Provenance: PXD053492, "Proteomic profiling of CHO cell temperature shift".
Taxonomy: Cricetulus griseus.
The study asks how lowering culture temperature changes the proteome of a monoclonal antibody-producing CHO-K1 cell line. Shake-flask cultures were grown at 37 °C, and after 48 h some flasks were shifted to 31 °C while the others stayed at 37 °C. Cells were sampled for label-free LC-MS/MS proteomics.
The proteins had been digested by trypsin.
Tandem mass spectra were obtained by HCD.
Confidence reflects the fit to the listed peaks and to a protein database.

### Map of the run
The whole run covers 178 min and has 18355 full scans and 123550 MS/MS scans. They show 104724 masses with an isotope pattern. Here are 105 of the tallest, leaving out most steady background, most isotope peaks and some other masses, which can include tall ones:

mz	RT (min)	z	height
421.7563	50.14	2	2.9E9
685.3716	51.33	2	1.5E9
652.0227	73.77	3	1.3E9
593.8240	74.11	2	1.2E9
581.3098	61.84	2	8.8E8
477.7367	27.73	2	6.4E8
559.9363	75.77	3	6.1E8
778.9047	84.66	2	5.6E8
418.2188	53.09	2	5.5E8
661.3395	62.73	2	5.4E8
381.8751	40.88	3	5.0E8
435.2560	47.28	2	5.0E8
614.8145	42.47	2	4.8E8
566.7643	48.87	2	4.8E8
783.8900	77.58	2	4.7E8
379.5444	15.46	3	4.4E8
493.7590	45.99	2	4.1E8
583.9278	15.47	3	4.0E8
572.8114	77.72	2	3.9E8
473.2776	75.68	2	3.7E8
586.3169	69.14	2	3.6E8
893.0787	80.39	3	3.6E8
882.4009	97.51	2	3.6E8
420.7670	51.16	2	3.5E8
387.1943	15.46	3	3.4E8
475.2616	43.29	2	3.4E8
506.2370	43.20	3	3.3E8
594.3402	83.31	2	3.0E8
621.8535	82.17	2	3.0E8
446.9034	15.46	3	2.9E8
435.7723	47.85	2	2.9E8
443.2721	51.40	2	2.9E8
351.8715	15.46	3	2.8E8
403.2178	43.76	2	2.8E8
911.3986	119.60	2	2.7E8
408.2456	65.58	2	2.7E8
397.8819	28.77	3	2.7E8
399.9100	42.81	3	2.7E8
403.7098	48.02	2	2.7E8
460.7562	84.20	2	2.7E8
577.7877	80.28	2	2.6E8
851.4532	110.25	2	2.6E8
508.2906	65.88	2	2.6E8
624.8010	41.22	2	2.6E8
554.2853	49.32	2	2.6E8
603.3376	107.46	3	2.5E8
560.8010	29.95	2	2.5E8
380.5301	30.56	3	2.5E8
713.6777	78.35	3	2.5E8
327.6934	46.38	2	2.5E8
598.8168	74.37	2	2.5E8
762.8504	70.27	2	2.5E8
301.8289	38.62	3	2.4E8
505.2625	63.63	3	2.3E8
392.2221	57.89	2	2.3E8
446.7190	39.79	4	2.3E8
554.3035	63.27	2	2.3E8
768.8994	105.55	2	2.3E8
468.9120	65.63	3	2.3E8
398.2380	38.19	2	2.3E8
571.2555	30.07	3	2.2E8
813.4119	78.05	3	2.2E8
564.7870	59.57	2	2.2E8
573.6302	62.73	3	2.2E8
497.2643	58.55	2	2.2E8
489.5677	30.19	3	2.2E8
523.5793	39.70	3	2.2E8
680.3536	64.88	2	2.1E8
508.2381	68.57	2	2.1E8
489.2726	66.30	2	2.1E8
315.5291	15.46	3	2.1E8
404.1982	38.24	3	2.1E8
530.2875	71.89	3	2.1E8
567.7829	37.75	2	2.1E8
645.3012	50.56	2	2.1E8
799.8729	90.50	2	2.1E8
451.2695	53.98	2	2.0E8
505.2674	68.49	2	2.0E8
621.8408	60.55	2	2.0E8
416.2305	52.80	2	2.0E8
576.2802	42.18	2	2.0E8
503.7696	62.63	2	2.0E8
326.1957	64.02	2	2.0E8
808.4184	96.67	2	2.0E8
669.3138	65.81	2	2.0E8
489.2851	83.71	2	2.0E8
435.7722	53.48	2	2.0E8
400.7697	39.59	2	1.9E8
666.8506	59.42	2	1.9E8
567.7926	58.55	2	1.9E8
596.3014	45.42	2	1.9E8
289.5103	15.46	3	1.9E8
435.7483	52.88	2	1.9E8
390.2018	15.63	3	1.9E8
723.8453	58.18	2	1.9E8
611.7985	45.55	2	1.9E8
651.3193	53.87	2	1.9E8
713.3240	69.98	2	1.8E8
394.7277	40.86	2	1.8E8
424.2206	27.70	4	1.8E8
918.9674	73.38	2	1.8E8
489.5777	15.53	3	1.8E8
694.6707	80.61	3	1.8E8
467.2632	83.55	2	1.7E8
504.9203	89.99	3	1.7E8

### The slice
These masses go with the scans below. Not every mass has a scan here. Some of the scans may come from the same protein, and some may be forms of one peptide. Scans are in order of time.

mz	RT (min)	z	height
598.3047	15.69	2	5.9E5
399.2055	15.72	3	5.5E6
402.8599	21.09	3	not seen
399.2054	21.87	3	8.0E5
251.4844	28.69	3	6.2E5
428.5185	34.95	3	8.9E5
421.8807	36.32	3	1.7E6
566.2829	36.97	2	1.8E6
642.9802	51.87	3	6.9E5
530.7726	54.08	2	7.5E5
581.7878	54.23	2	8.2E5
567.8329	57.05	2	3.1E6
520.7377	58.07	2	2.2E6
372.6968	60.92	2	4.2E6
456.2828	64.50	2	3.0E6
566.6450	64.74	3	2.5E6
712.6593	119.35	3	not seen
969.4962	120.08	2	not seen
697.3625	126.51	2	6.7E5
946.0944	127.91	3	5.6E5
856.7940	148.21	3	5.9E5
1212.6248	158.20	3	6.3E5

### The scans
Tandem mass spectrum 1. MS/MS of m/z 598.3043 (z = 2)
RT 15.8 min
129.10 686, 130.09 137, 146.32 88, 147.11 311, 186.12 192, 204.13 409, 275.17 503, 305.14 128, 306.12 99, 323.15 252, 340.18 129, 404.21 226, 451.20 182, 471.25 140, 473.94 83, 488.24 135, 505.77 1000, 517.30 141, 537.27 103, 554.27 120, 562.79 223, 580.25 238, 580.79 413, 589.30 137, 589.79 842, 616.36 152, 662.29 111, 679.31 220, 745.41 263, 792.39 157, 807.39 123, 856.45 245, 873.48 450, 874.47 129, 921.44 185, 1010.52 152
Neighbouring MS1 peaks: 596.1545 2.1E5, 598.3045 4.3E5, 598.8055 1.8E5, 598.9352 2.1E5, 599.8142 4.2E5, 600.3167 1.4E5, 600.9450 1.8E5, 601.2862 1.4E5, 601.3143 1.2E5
Peak assignments:
y_1	147.11
y_2	204.13
y_3	275.17
y_4	404.21
y_5	517.30
y_6	616.36
y_7	745.41
y_8	873.48
y_9	1010.52
y_9^2	505.77
y_10^2	562.79
b_3	323.15
b_4	451.20
b_5	580.25
b_6	679.31
b_7	792.39
b_8	921.44
y_1-18	129.10
y_1-17	130.09
y_2-18	186.12
y_8-17	856.45
y_10-17^2	554.27
b_3-18	305.14
b_3-17	306.12
b_6-17	662.29
precursor-18^2	589.30
precursor-17^2	589.79
Proposed peptide: ANHQEVLEAGK
ID confidence: confident

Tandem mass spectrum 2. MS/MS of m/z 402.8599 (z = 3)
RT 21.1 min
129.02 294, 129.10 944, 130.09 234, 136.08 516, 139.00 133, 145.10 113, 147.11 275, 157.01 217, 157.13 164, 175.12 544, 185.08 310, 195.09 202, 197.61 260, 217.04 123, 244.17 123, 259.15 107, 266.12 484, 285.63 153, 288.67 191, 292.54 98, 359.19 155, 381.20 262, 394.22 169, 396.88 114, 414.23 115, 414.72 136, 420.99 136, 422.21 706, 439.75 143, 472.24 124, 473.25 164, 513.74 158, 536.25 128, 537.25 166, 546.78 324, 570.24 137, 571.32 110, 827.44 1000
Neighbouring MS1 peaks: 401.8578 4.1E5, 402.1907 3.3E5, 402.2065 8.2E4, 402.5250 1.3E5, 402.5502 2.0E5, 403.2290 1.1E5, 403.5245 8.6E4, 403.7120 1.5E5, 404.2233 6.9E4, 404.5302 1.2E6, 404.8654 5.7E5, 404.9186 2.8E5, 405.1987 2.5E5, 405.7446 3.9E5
Peak assignments: no assignments
Proposed peptide: unknown

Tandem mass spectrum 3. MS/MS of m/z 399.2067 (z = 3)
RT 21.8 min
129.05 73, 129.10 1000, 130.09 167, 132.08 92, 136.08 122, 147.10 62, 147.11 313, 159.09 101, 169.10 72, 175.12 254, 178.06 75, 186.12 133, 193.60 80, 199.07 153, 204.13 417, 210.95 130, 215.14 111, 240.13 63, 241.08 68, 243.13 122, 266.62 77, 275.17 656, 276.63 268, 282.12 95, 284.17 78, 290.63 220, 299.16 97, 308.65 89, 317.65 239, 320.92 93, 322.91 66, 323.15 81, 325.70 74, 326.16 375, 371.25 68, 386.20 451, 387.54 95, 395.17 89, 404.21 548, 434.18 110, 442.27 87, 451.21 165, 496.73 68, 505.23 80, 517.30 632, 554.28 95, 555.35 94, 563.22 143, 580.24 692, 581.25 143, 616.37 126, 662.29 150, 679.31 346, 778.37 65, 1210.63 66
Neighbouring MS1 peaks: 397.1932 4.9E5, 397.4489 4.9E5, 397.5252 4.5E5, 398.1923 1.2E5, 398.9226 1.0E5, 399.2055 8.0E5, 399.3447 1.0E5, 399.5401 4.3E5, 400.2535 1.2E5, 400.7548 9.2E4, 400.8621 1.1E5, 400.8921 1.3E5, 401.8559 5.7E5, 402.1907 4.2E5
Same neutral mass as scan 1, in a different charge state, but 6 min later. The peaks in common include that scan's b_5, b_6, y_1, y_2, y_3, y_4, y_5 and y_6.
Peak assignments:
y_1	147.11
y_2	204.13
y_3	275.17
y_4	404.21
y_5	517.30
y_6	616.37
b_3	323.15
b_4	451.21
b_5	580.24
b_5^2	290.63
b_6	679.31
y_1-18	129.10
y_1-17	130.09
y_2-18	186.12
y_4-18	386.20
y_4-18^2	193.60
y_10-17^2	554.28
b_4-17	434.18
b_5-17	563.22
b_5-17^2	282.12
b_6-17	662.29
internal LE-28	215.14
internal LE	243.13
internal HQE	395.17
Proposed peptide: ANHQEVLEAGK
ID confidence: confident

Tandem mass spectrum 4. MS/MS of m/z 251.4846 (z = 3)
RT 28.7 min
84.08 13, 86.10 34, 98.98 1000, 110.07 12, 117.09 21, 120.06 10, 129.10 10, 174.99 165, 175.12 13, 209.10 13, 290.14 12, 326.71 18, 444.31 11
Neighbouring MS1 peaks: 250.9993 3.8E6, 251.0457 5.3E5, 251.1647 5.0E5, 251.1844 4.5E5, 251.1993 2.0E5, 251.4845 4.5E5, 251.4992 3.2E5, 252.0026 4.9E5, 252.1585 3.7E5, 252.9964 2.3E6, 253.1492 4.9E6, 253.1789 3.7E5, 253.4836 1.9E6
Peak assignments:
y_1-18	129.10
imm(K-17)	84.08
imm(L/I)	86.10
imm(H)	110.07
Proposed peptide: HLGNAIK
ID confidence: possible

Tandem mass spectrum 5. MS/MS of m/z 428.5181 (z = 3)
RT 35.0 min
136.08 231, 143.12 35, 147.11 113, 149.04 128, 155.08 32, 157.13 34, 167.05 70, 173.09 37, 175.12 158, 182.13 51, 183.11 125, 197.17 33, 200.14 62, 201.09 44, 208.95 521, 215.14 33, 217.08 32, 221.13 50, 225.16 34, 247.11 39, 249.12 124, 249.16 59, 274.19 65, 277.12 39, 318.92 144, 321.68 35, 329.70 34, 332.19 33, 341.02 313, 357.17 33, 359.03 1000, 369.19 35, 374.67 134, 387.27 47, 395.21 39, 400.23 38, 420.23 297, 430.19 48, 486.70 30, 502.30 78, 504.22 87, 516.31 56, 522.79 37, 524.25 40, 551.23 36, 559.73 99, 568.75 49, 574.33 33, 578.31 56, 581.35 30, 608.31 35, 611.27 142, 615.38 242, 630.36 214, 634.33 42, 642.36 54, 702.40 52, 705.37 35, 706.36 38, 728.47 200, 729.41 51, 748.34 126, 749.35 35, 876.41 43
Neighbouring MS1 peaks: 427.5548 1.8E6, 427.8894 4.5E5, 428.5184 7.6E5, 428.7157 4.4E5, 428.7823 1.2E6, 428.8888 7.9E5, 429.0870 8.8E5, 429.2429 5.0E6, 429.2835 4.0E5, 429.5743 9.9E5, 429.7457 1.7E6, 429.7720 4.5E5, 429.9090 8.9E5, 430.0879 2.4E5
Peak assignments:
y_1	175.12
y_3	395.21
y_4	524.25
y_5	611.27
y_6	748.34
y_6^2	374.67
y_7	876.41
y_8^2	504.22
y_9^2	568.75
b_2	277.12
y_7-17^2	430.19
y_9-18^2	559.73
a_2	249.12
imm(Y)	136.08
Proposed peptide: FEMQHSEGYR
ID confidence: confident
Another precursor seems to contribute: KLIDIVR, charge 2, m/z 428.78; its peaks: y_2 274.19, y_3 387.27, y_4 502.30, y_5 615.38, y_6 728.47

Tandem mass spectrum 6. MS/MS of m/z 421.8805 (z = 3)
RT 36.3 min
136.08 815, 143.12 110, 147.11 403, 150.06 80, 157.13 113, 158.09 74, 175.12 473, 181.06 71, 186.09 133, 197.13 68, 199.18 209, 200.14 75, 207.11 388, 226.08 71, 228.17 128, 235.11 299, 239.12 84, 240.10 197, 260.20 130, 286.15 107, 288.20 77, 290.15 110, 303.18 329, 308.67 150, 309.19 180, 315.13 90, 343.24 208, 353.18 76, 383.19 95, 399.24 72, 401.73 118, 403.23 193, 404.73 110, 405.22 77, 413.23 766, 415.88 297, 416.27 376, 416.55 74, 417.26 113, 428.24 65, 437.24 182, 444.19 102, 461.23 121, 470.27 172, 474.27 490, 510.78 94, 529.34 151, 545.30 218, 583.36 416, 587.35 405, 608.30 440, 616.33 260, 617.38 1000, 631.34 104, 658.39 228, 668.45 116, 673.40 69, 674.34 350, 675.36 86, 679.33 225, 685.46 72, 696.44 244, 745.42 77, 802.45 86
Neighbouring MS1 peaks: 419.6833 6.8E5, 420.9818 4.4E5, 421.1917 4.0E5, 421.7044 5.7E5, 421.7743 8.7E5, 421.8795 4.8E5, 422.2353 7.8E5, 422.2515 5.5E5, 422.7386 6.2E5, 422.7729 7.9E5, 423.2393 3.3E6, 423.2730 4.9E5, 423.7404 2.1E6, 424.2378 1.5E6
Peak assignments:
y_1	175.12
y_2	303.18
y_3	416.27
y_4	545.30
y_5	674.34
y_6	802.45
y_6^2	401.73
y_7^2	437.24
y_8^2	510.78
y_1-17	158.09
y_2-17	286.15
y_3-17	399.24
y_7-18^2	428.24
b_2-18	226.08
b_4-18	444.19
precursor-18^3	415.88
Proposed peptide: QDFAKEEIQR
ID confidence: confident

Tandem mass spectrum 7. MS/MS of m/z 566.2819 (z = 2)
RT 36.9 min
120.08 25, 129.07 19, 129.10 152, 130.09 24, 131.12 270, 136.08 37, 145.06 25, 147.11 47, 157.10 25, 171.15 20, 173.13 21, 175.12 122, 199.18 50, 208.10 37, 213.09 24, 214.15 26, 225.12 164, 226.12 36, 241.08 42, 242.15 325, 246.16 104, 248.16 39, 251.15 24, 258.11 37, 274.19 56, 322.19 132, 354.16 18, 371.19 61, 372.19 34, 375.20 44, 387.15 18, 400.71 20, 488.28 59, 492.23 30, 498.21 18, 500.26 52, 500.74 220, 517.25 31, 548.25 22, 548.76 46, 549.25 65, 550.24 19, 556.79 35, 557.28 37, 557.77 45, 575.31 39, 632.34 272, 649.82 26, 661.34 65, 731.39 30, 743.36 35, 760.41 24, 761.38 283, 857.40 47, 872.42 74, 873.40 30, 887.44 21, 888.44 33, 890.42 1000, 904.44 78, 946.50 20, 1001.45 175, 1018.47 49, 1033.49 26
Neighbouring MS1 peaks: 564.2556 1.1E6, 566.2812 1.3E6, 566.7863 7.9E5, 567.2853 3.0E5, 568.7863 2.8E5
Peak assignments:
y_1	175.12
y_2	246.16
y_3	375.20
y_4	488.28
y_5	575.31
y_6	632.34
y_7	761.38
y_8	890.42
y_9	1018.47
b_2	242.15
b_3	371.19
y_7-18	743.36
y_7-18^2	372.19
y_8-18	872.42
y_9-17	1001.45
y_9-18^2	500.74
b_2-17	225.12
b_3-17	354.16
a_2	214.15
precursor-18^2	557.28
precursor-17^2	557.77
internal GS	145.06
internal QE	258.11
Proposed peptide: LQEEGSLEAR
ID confidence: confident

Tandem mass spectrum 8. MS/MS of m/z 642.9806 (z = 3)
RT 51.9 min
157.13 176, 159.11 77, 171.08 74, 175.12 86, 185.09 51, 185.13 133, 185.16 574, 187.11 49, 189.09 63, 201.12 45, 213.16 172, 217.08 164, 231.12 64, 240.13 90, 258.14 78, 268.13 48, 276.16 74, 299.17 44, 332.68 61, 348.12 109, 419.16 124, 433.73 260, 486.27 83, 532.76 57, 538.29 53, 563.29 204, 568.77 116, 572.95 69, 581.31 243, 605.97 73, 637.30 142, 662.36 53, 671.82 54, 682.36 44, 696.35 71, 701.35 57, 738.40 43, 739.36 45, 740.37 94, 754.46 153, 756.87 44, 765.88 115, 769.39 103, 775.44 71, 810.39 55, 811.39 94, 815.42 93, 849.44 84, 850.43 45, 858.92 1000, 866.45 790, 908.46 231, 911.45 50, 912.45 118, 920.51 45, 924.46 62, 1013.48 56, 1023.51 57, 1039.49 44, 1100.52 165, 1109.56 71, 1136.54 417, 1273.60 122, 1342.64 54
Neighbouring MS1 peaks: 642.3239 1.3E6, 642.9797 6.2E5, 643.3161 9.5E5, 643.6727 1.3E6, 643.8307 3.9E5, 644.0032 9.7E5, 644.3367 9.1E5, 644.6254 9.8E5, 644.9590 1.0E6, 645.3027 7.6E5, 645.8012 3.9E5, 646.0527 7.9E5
Peak assignments:
y_1	175.12
y_5	581.31
y_6	682.36
y_7	769.39
y_8	866.45
y_8^2	433.73
y_11	1109.56
b_2	217.08
b_3	348.12
b_4	419.16
y_5-18	563.29
y_6-18^2	332.68
y_14-18^2	696.35
a_2	189.09
precursor-17^3	637.30
internal AVQ	299.17
Proposed peptide: TDMAVQATGSVPSTPTAHR
ID confidence: confident

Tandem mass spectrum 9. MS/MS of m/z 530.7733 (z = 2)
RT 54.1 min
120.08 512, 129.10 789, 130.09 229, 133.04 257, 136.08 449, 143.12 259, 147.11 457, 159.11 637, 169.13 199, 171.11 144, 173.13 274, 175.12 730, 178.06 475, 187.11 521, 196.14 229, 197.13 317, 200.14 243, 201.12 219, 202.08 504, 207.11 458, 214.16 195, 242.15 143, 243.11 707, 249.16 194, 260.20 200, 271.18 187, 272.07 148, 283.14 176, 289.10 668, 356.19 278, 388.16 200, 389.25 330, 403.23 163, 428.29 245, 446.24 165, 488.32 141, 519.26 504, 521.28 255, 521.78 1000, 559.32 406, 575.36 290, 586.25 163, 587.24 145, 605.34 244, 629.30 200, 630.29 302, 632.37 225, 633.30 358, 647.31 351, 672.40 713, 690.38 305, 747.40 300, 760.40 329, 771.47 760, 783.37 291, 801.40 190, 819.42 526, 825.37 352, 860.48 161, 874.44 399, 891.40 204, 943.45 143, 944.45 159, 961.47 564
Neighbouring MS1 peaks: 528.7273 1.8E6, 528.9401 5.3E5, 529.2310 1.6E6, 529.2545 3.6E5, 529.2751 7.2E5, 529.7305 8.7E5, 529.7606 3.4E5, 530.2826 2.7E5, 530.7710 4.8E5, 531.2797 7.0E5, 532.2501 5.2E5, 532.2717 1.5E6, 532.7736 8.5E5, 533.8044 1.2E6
Peak assignments:
y_2	243.11
y_3	356.19
y_4	519.26
y_5	647.31
y_6	760.40
y_7	874.44
y_8	961.47
b_2	187.11
y_5-18	629.30
y_5-17	630.29
y_8-18	943.45
y_8-17	944.45
b_3-18	283.14
b_7-17	801.40
a_2	159.11
imm(Y)	136.08
Proposed peptide: VSNLQYLHS
ID confidence: confident

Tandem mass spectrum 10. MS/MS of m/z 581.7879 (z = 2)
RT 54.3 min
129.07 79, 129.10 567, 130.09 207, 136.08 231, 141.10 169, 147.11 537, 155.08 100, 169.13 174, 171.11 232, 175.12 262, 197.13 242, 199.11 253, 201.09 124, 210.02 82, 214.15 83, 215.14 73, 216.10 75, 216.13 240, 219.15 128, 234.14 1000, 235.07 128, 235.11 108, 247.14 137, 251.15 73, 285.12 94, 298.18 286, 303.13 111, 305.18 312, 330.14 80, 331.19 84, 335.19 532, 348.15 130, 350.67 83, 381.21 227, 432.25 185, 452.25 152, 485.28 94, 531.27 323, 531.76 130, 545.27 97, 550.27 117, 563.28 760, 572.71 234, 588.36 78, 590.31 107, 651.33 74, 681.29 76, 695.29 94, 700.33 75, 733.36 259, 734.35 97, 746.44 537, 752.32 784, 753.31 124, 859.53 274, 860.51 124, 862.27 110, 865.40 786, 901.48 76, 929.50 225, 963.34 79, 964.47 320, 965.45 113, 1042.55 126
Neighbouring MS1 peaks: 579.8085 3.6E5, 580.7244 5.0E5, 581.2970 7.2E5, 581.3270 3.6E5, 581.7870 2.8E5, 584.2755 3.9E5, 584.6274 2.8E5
Peak assignments:
y_1	175.12
y_5	695.29
y_5^2	348.15
y_6	752.32
y_7	865.40
y_8	964.47
y_9^2	531.27
b_2	199.11
b_3	298.18
a_2	171.11
Proposed peptide: TPVLGC[Carbamidomethyl]C[Carbamidomethyl]ISR
ID confidence: confident

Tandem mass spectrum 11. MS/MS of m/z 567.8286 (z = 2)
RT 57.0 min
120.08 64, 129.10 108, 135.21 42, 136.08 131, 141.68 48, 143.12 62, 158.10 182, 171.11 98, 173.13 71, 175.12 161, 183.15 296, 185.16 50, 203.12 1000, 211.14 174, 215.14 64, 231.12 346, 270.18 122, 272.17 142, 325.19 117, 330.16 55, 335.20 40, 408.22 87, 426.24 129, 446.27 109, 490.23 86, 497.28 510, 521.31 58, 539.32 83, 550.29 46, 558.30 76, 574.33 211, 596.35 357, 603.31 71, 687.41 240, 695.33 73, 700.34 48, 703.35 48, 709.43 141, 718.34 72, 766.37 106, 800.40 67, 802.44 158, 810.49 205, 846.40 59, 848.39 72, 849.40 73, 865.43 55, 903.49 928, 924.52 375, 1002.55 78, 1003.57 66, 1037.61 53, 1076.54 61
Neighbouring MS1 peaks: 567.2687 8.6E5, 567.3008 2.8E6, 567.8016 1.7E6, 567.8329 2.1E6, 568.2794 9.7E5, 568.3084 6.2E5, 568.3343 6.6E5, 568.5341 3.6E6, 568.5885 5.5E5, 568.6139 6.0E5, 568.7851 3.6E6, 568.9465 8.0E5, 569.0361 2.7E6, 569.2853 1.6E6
Peak assignments:
y_1	175.12
y_4	497.28
y_5	596.35
y_6	709.43
y_7	810.49
y_8	924.52
y_9	1037.61
b_2	211.14
b_3	325.19
b_4	426.24
b_5	539.32
b_4-18	408.22
b_5-18	521.31
a_2	183.15
Proposed peptide: PLNTIVPPQR
ID confidence: probable

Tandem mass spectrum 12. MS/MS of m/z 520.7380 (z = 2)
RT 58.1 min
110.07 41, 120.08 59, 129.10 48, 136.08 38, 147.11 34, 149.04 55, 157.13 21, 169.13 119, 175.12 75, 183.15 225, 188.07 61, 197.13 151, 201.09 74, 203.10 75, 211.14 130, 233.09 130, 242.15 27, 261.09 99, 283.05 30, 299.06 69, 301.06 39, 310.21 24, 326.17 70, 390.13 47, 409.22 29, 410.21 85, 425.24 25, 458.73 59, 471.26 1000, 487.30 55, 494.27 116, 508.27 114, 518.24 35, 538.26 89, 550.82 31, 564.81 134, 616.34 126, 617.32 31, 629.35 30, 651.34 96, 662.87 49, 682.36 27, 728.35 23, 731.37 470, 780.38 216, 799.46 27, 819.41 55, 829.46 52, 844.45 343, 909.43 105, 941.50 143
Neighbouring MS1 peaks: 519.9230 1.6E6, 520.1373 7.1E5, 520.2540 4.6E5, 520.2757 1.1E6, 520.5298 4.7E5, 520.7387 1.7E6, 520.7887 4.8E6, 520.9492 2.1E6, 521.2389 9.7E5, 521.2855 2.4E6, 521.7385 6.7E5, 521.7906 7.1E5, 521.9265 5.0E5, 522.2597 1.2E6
Peak assignments:
y_1	175.12
y_3	409.22
y_4	538.26
y_5	651.34
y_6	780.38
y_7	909.43
b_2	261.09
b_3	390.13
a_2	233.09
imm(F)	120.08
Proposed peptide: MEEIESFR
ID confidence: confident
Another precursor seems to contribute: VPLDEALQR, charge 2, m/z 520.79; its peaks: b_2 197.13, b_3 310.21, b_4 425.24, y_4 487.30, y_5 616.34, y_6 731.37, y_7 844.45, y_8 941.50

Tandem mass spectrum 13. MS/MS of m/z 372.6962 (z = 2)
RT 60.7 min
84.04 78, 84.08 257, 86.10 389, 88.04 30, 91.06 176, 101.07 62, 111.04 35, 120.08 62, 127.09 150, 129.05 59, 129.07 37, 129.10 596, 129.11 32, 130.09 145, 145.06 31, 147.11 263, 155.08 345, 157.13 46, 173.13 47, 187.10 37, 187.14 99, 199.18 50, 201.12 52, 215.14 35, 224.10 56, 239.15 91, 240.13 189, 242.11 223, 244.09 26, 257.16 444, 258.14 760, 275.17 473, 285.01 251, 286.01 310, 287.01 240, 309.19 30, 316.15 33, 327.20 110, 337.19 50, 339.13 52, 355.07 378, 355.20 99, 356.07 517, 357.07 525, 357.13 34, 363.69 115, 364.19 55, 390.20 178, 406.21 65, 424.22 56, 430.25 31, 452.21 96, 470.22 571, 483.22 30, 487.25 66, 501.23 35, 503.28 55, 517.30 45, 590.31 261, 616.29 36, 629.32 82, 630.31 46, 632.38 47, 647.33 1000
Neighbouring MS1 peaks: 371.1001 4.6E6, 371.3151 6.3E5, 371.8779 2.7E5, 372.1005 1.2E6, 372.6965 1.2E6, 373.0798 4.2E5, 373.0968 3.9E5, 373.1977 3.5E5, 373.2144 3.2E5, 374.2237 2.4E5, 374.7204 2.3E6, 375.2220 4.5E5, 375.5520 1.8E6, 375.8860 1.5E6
Peak assignments:
y_1	147.11
y_2	275.17
y_3	390.20
y_4	487.25
b_2	145.06
b_3	258.14
b_4	355.20
b_5	470.22
y_1-18	129.10
y_1-17	130.09
y_2-18	257.16
b_3-18	240.13
b_4-18	337.19
b_5-18	452.21
a_4	327.20
precursor-18^2	363.69
precursor-17^2	364.19
imm(Q-17)	84.04
imm(K-17)	84.08
imm(L/I)	86.10
imm(D)	88.04
imm(Q)	101.07
Proposed peptide: GSLPDQK
ID confidence: probable

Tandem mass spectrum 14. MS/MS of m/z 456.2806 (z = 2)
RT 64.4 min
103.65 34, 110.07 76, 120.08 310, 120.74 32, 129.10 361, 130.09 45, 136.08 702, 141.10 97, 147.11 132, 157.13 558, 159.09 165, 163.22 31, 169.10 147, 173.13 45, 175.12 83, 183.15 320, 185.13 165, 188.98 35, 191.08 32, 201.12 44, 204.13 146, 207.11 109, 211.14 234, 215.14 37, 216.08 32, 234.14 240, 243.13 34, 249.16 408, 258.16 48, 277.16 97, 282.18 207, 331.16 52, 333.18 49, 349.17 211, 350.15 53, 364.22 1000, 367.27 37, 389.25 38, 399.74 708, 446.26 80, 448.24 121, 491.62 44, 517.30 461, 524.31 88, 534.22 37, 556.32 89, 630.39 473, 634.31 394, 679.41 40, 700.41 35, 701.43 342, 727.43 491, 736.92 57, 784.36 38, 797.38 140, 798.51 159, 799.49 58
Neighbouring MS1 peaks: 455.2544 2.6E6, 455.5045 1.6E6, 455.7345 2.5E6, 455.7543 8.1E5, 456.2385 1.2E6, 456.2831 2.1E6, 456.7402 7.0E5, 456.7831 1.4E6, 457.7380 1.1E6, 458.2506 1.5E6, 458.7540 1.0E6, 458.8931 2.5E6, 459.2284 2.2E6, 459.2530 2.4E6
Peak assignments:
y_1	147.11
y_2	204.13
y_3	333.18
y_4	446.26
y_5	517.30
y_6	630.39
y_7	727.43
y_7^2	364.22
b_2	185.13
b_3	282.18
y_1-18	129.10
y_1-17	130.09
a_2	157.13
Proposed peptide: AIPLALEGK
ID confidence: probable
Another precursor seems to contribute: LYWVDSK, charge 2, m/z 455.74; its peaks: y_2 234.14, b_2 277.16, y_3 349.17, y_4 448.24, y_5 634.31, y_6 797.38

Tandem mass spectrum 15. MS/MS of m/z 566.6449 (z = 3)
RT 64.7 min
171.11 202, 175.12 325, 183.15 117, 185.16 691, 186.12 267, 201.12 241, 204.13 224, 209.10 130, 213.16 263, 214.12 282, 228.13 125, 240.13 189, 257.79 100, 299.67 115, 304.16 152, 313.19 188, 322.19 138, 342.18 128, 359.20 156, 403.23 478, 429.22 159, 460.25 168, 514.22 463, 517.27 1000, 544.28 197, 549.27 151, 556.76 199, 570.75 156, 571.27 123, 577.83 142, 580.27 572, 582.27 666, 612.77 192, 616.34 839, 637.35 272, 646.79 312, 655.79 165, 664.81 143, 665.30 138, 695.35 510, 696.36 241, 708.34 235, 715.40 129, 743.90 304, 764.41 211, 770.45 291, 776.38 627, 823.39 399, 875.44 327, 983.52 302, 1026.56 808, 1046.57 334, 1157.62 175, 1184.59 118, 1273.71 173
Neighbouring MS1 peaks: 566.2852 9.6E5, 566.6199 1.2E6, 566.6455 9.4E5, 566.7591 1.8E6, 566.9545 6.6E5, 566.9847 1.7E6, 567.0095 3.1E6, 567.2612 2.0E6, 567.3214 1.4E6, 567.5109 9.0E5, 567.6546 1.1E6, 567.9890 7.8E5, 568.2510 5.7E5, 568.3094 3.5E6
Peak assignments:
y_1	175.12
y_3	359.20
y_4	460.25
y_5	517.27
y_6	616.34
y_7	715.40
y_10	1026.56
y_11^2	577.83
y_14^2	764.41
b_2	171.11
b_5	544.28
b_9	983.52
y_3-17	342.18
y_6-18^2	299.67
Proposed peptide: AVLMEKPDVVVGTPSR
ID confidence: confident

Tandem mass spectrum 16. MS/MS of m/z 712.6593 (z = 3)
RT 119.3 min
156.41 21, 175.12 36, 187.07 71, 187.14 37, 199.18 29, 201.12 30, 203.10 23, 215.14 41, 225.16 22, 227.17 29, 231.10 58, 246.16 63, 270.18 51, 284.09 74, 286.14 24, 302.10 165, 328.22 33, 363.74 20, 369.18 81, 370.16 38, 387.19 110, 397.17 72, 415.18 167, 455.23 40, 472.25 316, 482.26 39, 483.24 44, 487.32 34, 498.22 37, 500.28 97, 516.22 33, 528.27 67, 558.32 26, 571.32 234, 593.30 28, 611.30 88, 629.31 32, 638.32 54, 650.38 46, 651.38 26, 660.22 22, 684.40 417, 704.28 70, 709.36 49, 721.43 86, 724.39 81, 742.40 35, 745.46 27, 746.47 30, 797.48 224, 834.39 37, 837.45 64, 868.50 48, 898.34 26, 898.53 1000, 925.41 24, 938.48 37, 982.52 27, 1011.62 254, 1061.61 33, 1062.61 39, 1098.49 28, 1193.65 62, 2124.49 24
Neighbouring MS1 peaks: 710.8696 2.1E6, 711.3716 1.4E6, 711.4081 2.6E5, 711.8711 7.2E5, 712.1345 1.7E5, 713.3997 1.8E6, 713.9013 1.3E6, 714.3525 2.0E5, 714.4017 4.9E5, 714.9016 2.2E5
Peak assignments:
y_1	175.12
y_6	638.32
y_7	709.36
y_9	938.48
y_10	1098.49
b_8	925.41
Proposed peptide: YAEDIFGEIC[Carbamidomethyl]TQASAFASR
ID confidence: likely
Another precursor seems to contribute: EGDLITLLVPEAR, charge 2, m/z 713.40; its peaks: b_2 187.07, y_2 246.16, b_3 302.10, b_4 415.18, y_4 472.25, b_5 528.27, y_5 571.32, b_6 629.31, y_6 684.40, y_7 797.48, y_8 898.53, y_9 1011.62

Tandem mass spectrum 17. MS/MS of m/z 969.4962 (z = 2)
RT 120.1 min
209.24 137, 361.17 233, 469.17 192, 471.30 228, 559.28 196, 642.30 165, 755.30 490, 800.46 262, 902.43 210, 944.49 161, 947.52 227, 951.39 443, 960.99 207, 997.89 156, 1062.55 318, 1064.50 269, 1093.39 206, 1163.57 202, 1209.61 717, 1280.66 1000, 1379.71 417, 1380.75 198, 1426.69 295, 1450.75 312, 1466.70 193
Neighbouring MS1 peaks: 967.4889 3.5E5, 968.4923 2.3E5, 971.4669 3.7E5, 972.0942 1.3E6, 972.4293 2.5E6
Peak assignments:
y_8	800.46
y_9	947.52
y_10	1062.55
y_11	1209.61
y_12	1280.66
y_13	1379.71
y_14	1450.75
precursor-17^2	960.99
Proposed peptide: SLGETAVAFDFGPLATVSR
ID confidence: probable

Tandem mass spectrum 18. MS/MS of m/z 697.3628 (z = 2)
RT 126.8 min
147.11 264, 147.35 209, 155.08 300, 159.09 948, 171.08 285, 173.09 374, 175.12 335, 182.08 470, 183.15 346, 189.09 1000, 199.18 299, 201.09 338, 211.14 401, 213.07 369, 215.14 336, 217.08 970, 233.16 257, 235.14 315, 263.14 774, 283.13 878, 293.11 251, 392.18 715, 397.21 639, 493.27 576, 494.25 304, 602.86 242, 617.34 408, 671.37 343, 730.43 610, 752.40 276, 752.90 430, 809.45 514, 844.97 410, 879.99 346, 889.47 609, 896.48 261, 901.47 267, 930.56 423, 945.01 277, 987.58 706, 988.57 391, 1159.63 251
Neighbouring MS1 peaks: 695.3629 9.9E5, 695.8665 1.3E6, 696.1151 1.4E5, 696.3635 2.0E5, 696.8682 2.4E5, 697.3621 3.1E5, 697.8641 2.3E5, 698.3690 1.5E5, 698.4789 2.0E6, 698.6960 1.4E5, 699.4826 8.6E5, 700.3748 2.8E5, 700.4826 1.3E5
Peak assignments:
y_1	182.08
y_2	283.13
y_4	493.27
y_8	889.47
b_2	263.14
b_3	392.18
b_8	901.47
a_2	235.14
internal EIPG	397.21
Proposed peptide: VYEIPGLEPITY
ID confidence: confident

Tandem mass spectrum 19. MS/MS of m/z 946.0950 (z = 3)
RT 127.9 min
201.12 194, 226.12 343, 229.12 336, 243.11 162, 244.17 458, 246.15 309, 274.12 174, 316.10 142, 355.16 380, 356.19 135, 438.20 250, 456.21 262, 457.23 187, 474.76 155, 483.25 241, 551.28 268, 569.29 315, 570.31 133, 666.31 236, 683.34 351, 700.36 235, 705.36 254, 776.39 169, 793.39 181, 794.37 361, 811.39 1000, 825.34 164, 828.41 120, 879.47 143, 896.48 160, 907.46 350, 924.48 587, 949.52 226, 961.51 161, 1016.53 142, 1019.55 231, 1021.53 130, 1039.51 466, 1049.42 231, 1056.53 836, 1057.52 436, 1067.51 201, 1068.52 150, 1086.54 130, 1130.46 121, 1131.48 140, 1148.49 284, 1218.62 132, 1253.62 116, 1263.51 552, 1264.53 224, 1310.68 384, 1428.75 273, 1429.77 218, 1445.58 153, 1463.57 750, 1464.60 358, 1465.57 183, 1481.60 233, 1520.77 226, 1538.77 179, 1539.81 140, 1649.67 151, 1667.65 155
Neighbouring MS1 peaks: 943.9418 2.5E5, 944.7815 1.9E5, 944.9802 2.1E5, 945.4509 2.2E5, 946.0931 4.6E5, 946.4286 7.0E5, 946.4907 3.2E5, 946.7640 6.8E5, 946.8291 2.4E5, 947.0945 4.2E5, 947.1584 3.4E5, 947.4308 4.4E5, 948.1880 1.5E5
Peak assignments:
y_2	246.15
y_9	1056.53
b_2	229.12
b_10	1049.42
b_11	1148.49
b_12	1263.51
b_14	1481.60
b_15	1667.65
y_3-18	356.19
y_9-17	1039.51
b_11-18	1130.46
b_11-17	1131.48
b_14-18	1463.57
b_15-18	1649.67
a_2	201.12
internal PQE	355.16
internal PQET	456.21
internal PQETL	569.29
internal PQETLN	683.34
Proposed peptide: VEMGTSSQNDVDMSWIPQETLNQIN
ID confidence: probable

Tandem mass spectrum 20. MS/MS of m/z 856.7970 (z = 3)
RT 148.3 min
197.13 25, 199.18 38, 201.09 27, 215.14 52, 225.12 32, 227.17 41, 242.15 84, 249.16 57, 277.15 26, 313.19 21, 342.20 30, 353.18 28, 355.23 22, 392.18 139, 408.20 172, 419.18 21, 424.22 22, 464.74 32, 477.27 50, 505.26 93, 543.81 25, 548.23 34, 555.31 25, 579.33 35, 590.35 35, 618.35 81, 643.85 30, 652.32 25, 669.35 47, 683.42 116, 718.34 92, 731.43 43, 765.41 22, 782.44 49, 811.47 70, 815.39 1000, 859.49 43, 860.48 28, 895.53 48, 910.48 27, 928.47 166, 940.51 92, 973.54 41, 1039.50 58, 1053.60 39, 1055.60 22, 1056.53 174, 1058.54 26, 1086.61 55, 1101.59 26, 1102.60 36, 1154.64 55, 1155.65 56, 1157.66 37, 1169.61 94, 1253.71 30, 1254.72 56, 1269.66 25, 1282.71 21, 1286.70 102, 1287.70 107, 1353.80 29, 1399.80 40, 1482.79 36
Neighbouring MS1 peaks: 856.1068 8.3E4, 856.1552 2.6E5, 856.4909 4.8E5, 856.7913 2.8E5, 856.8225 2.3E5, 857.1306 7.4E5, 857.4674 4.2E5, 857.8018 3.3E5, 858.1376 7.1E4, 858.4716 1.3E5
Peak assignments:
y_3	419.18
y_4	548.23
y_6	718.34
y_7	815.39
y_7^2	408.20
y_8	928.47
y_8^2	464.74
y_9	1056.53
y_10	1169.61
y_11	1282.71
y_13	1482.79
b_2	277.15
b_3	392.18
b_4	505.26
b_5	618.35
b_6	731.43
b_7	859.49
b_8	973.54
b_9	1086.61
b_10	1157.66
b_11	1286.70
b_12	1399.80
y_9-17	1039.50
b_11-17	1269.66
a_2	249.16
a_4	477.27
a_5	590.35
internal II-28	199.18
internal AE	201.09
internal II	227.17
internal LQ	242.15
internal DII	342.20
internal ILQ	355.23
b_11 isotope	1287.70
Proposed peptide: LYDIILQNLAELLQLPGLEEDR
ID confidence: confident
Another precursor seems to contribute: ELQALYALQALVVTLEQPANLLR, charge 3, m/z 856.16; its peaks: b_5 555.31, y_6 683.42, y_7 811.47, y_9 1053.60, b_10 1101.59, y_11 1253.71

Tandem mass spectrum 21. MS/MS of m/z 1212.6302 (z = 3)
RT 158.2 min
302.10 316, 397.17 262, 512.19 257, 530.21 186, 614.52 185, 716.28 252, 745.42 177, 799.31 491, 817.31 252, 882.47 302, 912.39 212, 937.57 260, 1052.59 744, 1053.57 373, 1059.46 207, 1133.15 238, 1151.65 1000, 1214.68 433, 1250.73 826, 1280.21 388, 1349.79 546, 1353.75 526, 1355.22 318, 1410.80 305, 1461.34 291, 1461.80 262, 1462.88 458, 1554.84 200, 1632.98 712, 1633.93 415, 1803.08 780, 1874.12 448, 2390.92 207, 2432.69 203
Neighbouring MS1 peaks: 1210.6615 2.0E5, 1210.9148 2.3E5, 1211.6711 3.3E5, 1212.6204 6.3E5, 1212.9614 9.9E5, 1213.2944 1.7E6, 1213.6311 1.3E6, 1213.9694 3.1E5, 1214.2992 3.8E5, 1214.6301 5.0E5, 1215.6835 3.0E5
Peak assignments:
y_6	745.42
y_7	882.47
y_9	1052.59
y_10	1151.65
y_11	1250.73
y_12	1349.79
y_13	1462.88
y_15	1632.98
y_17	1803.08
y_18	1874.12
y_18^2	937.57
y_21^2	1133.15
y_22^2	1214.68
y_23^2	1280.21
y_24^2	1353.75
b_3	302.10
b_5	530.21
b_7	716.28
b_8	817.31
b_4-18	397.17
b_5-18	512.19
b_8-18	799.31
b_9-18	912.39
b_10-18	1059.46
Proposed peptide: EDGLDGETIFMYMFLAGLGLLVVVGLHQLLESR
ID confidence: confident

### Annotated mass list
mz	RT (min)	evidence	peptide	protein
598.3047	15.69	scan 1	ANHQEVLEAGK	Pnp
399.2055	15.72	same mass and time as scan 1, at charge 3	ANHQEVLEAGK	Pnp
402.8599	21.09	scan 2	unknown	-
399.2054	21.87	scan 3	ANHQEVLEAGK	Pnp
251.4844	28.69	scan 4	HLGNAIK (uncertain)	Nup88, if the peptide is right
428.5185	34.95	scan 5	FEMQHSEGYR	Nde1
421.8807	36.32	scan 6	QDFAKEEIQR	Nup88
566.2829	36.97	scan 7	LQEEGSLEAR	Ccdc124
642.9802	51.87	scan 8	TDMAVQATGSVPSTPTAHR	Nde1
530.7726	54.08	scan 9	VSNLQYLHS	Srp68
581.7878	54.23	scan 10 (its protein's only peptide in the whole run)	TPVLGC[Carbamidomethyl]C[Carbamidomethyl]ISR	Polg (rests on one peptide)
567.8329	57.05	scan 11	PLNTIVPPQR	Ssr1
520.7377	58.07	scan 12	MEEIESFR	Ddx56
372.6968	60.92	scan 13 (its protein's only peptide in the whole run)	GSLPDQK	Fbxo42 (rests on one peptide)
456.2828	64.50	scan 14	AIPLALEGK	Ddx56
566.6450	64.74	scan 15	AVLMEKPDVVVGTPSR	Ddx56
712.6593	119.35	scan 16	YAEDIFGEIC[Carbamidomethyl]TQASAFASR (uncertain)	Wasf2, if the peptide is right
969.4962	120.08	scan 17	SLGETAVAFDFGPLATVSR	Nup88
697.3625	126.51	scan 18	VYEIPGLEPITY	Mrpl37
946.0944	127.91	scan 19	VEMGTSSQNDVDMSWIPQETLNQIN	Ssr1
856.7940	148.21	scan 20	LYDIILQNLAELLQLPGLEEDR	Srp68
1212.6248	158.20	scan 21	EDGLDGETIFMYMFLAGLGLLVVVGLHQLLESR	Ssr1

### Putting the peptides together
- Scans 5 and 8: 2 peptides of Nuclear distribution protein nudE homolog 1 isoform X1 (Nde1, G3HFN0). These scans cover residues 82-91 and 202-220 of its 344 residues.
- Scans 6 and 17: 2 peptides of Nuclear pore complex protein Nup88 isoform X2 (Nup88, A0A8C2QGG9). These scans cover residues 240-258 and 587-596 of its 748 residues. Scan 4 may belong here too.
- Scans 9 and 20: 2 peptides of Signal recognition particle subunit SRP68 (Srp68, A0A9J7GBS4). These scans cover residues 372-380 and 426-447 of its 625 residues.
- Scans 11, 19 and 21: 3 peptides of Translocon-associated protein subunit alpha (Ssr1, A0A8C2QQ39). These scans cover residues 141-150, 200-232 and 241-265 of its 286 residues.
- Scans 12, 14 and 15: 3 peptides of Probable ATP-dependent RNA helicase DDX56 (Ddx56, G3HMB1). These scans cover residues 37-45, 129-144 and 419-426 of its 545 residues.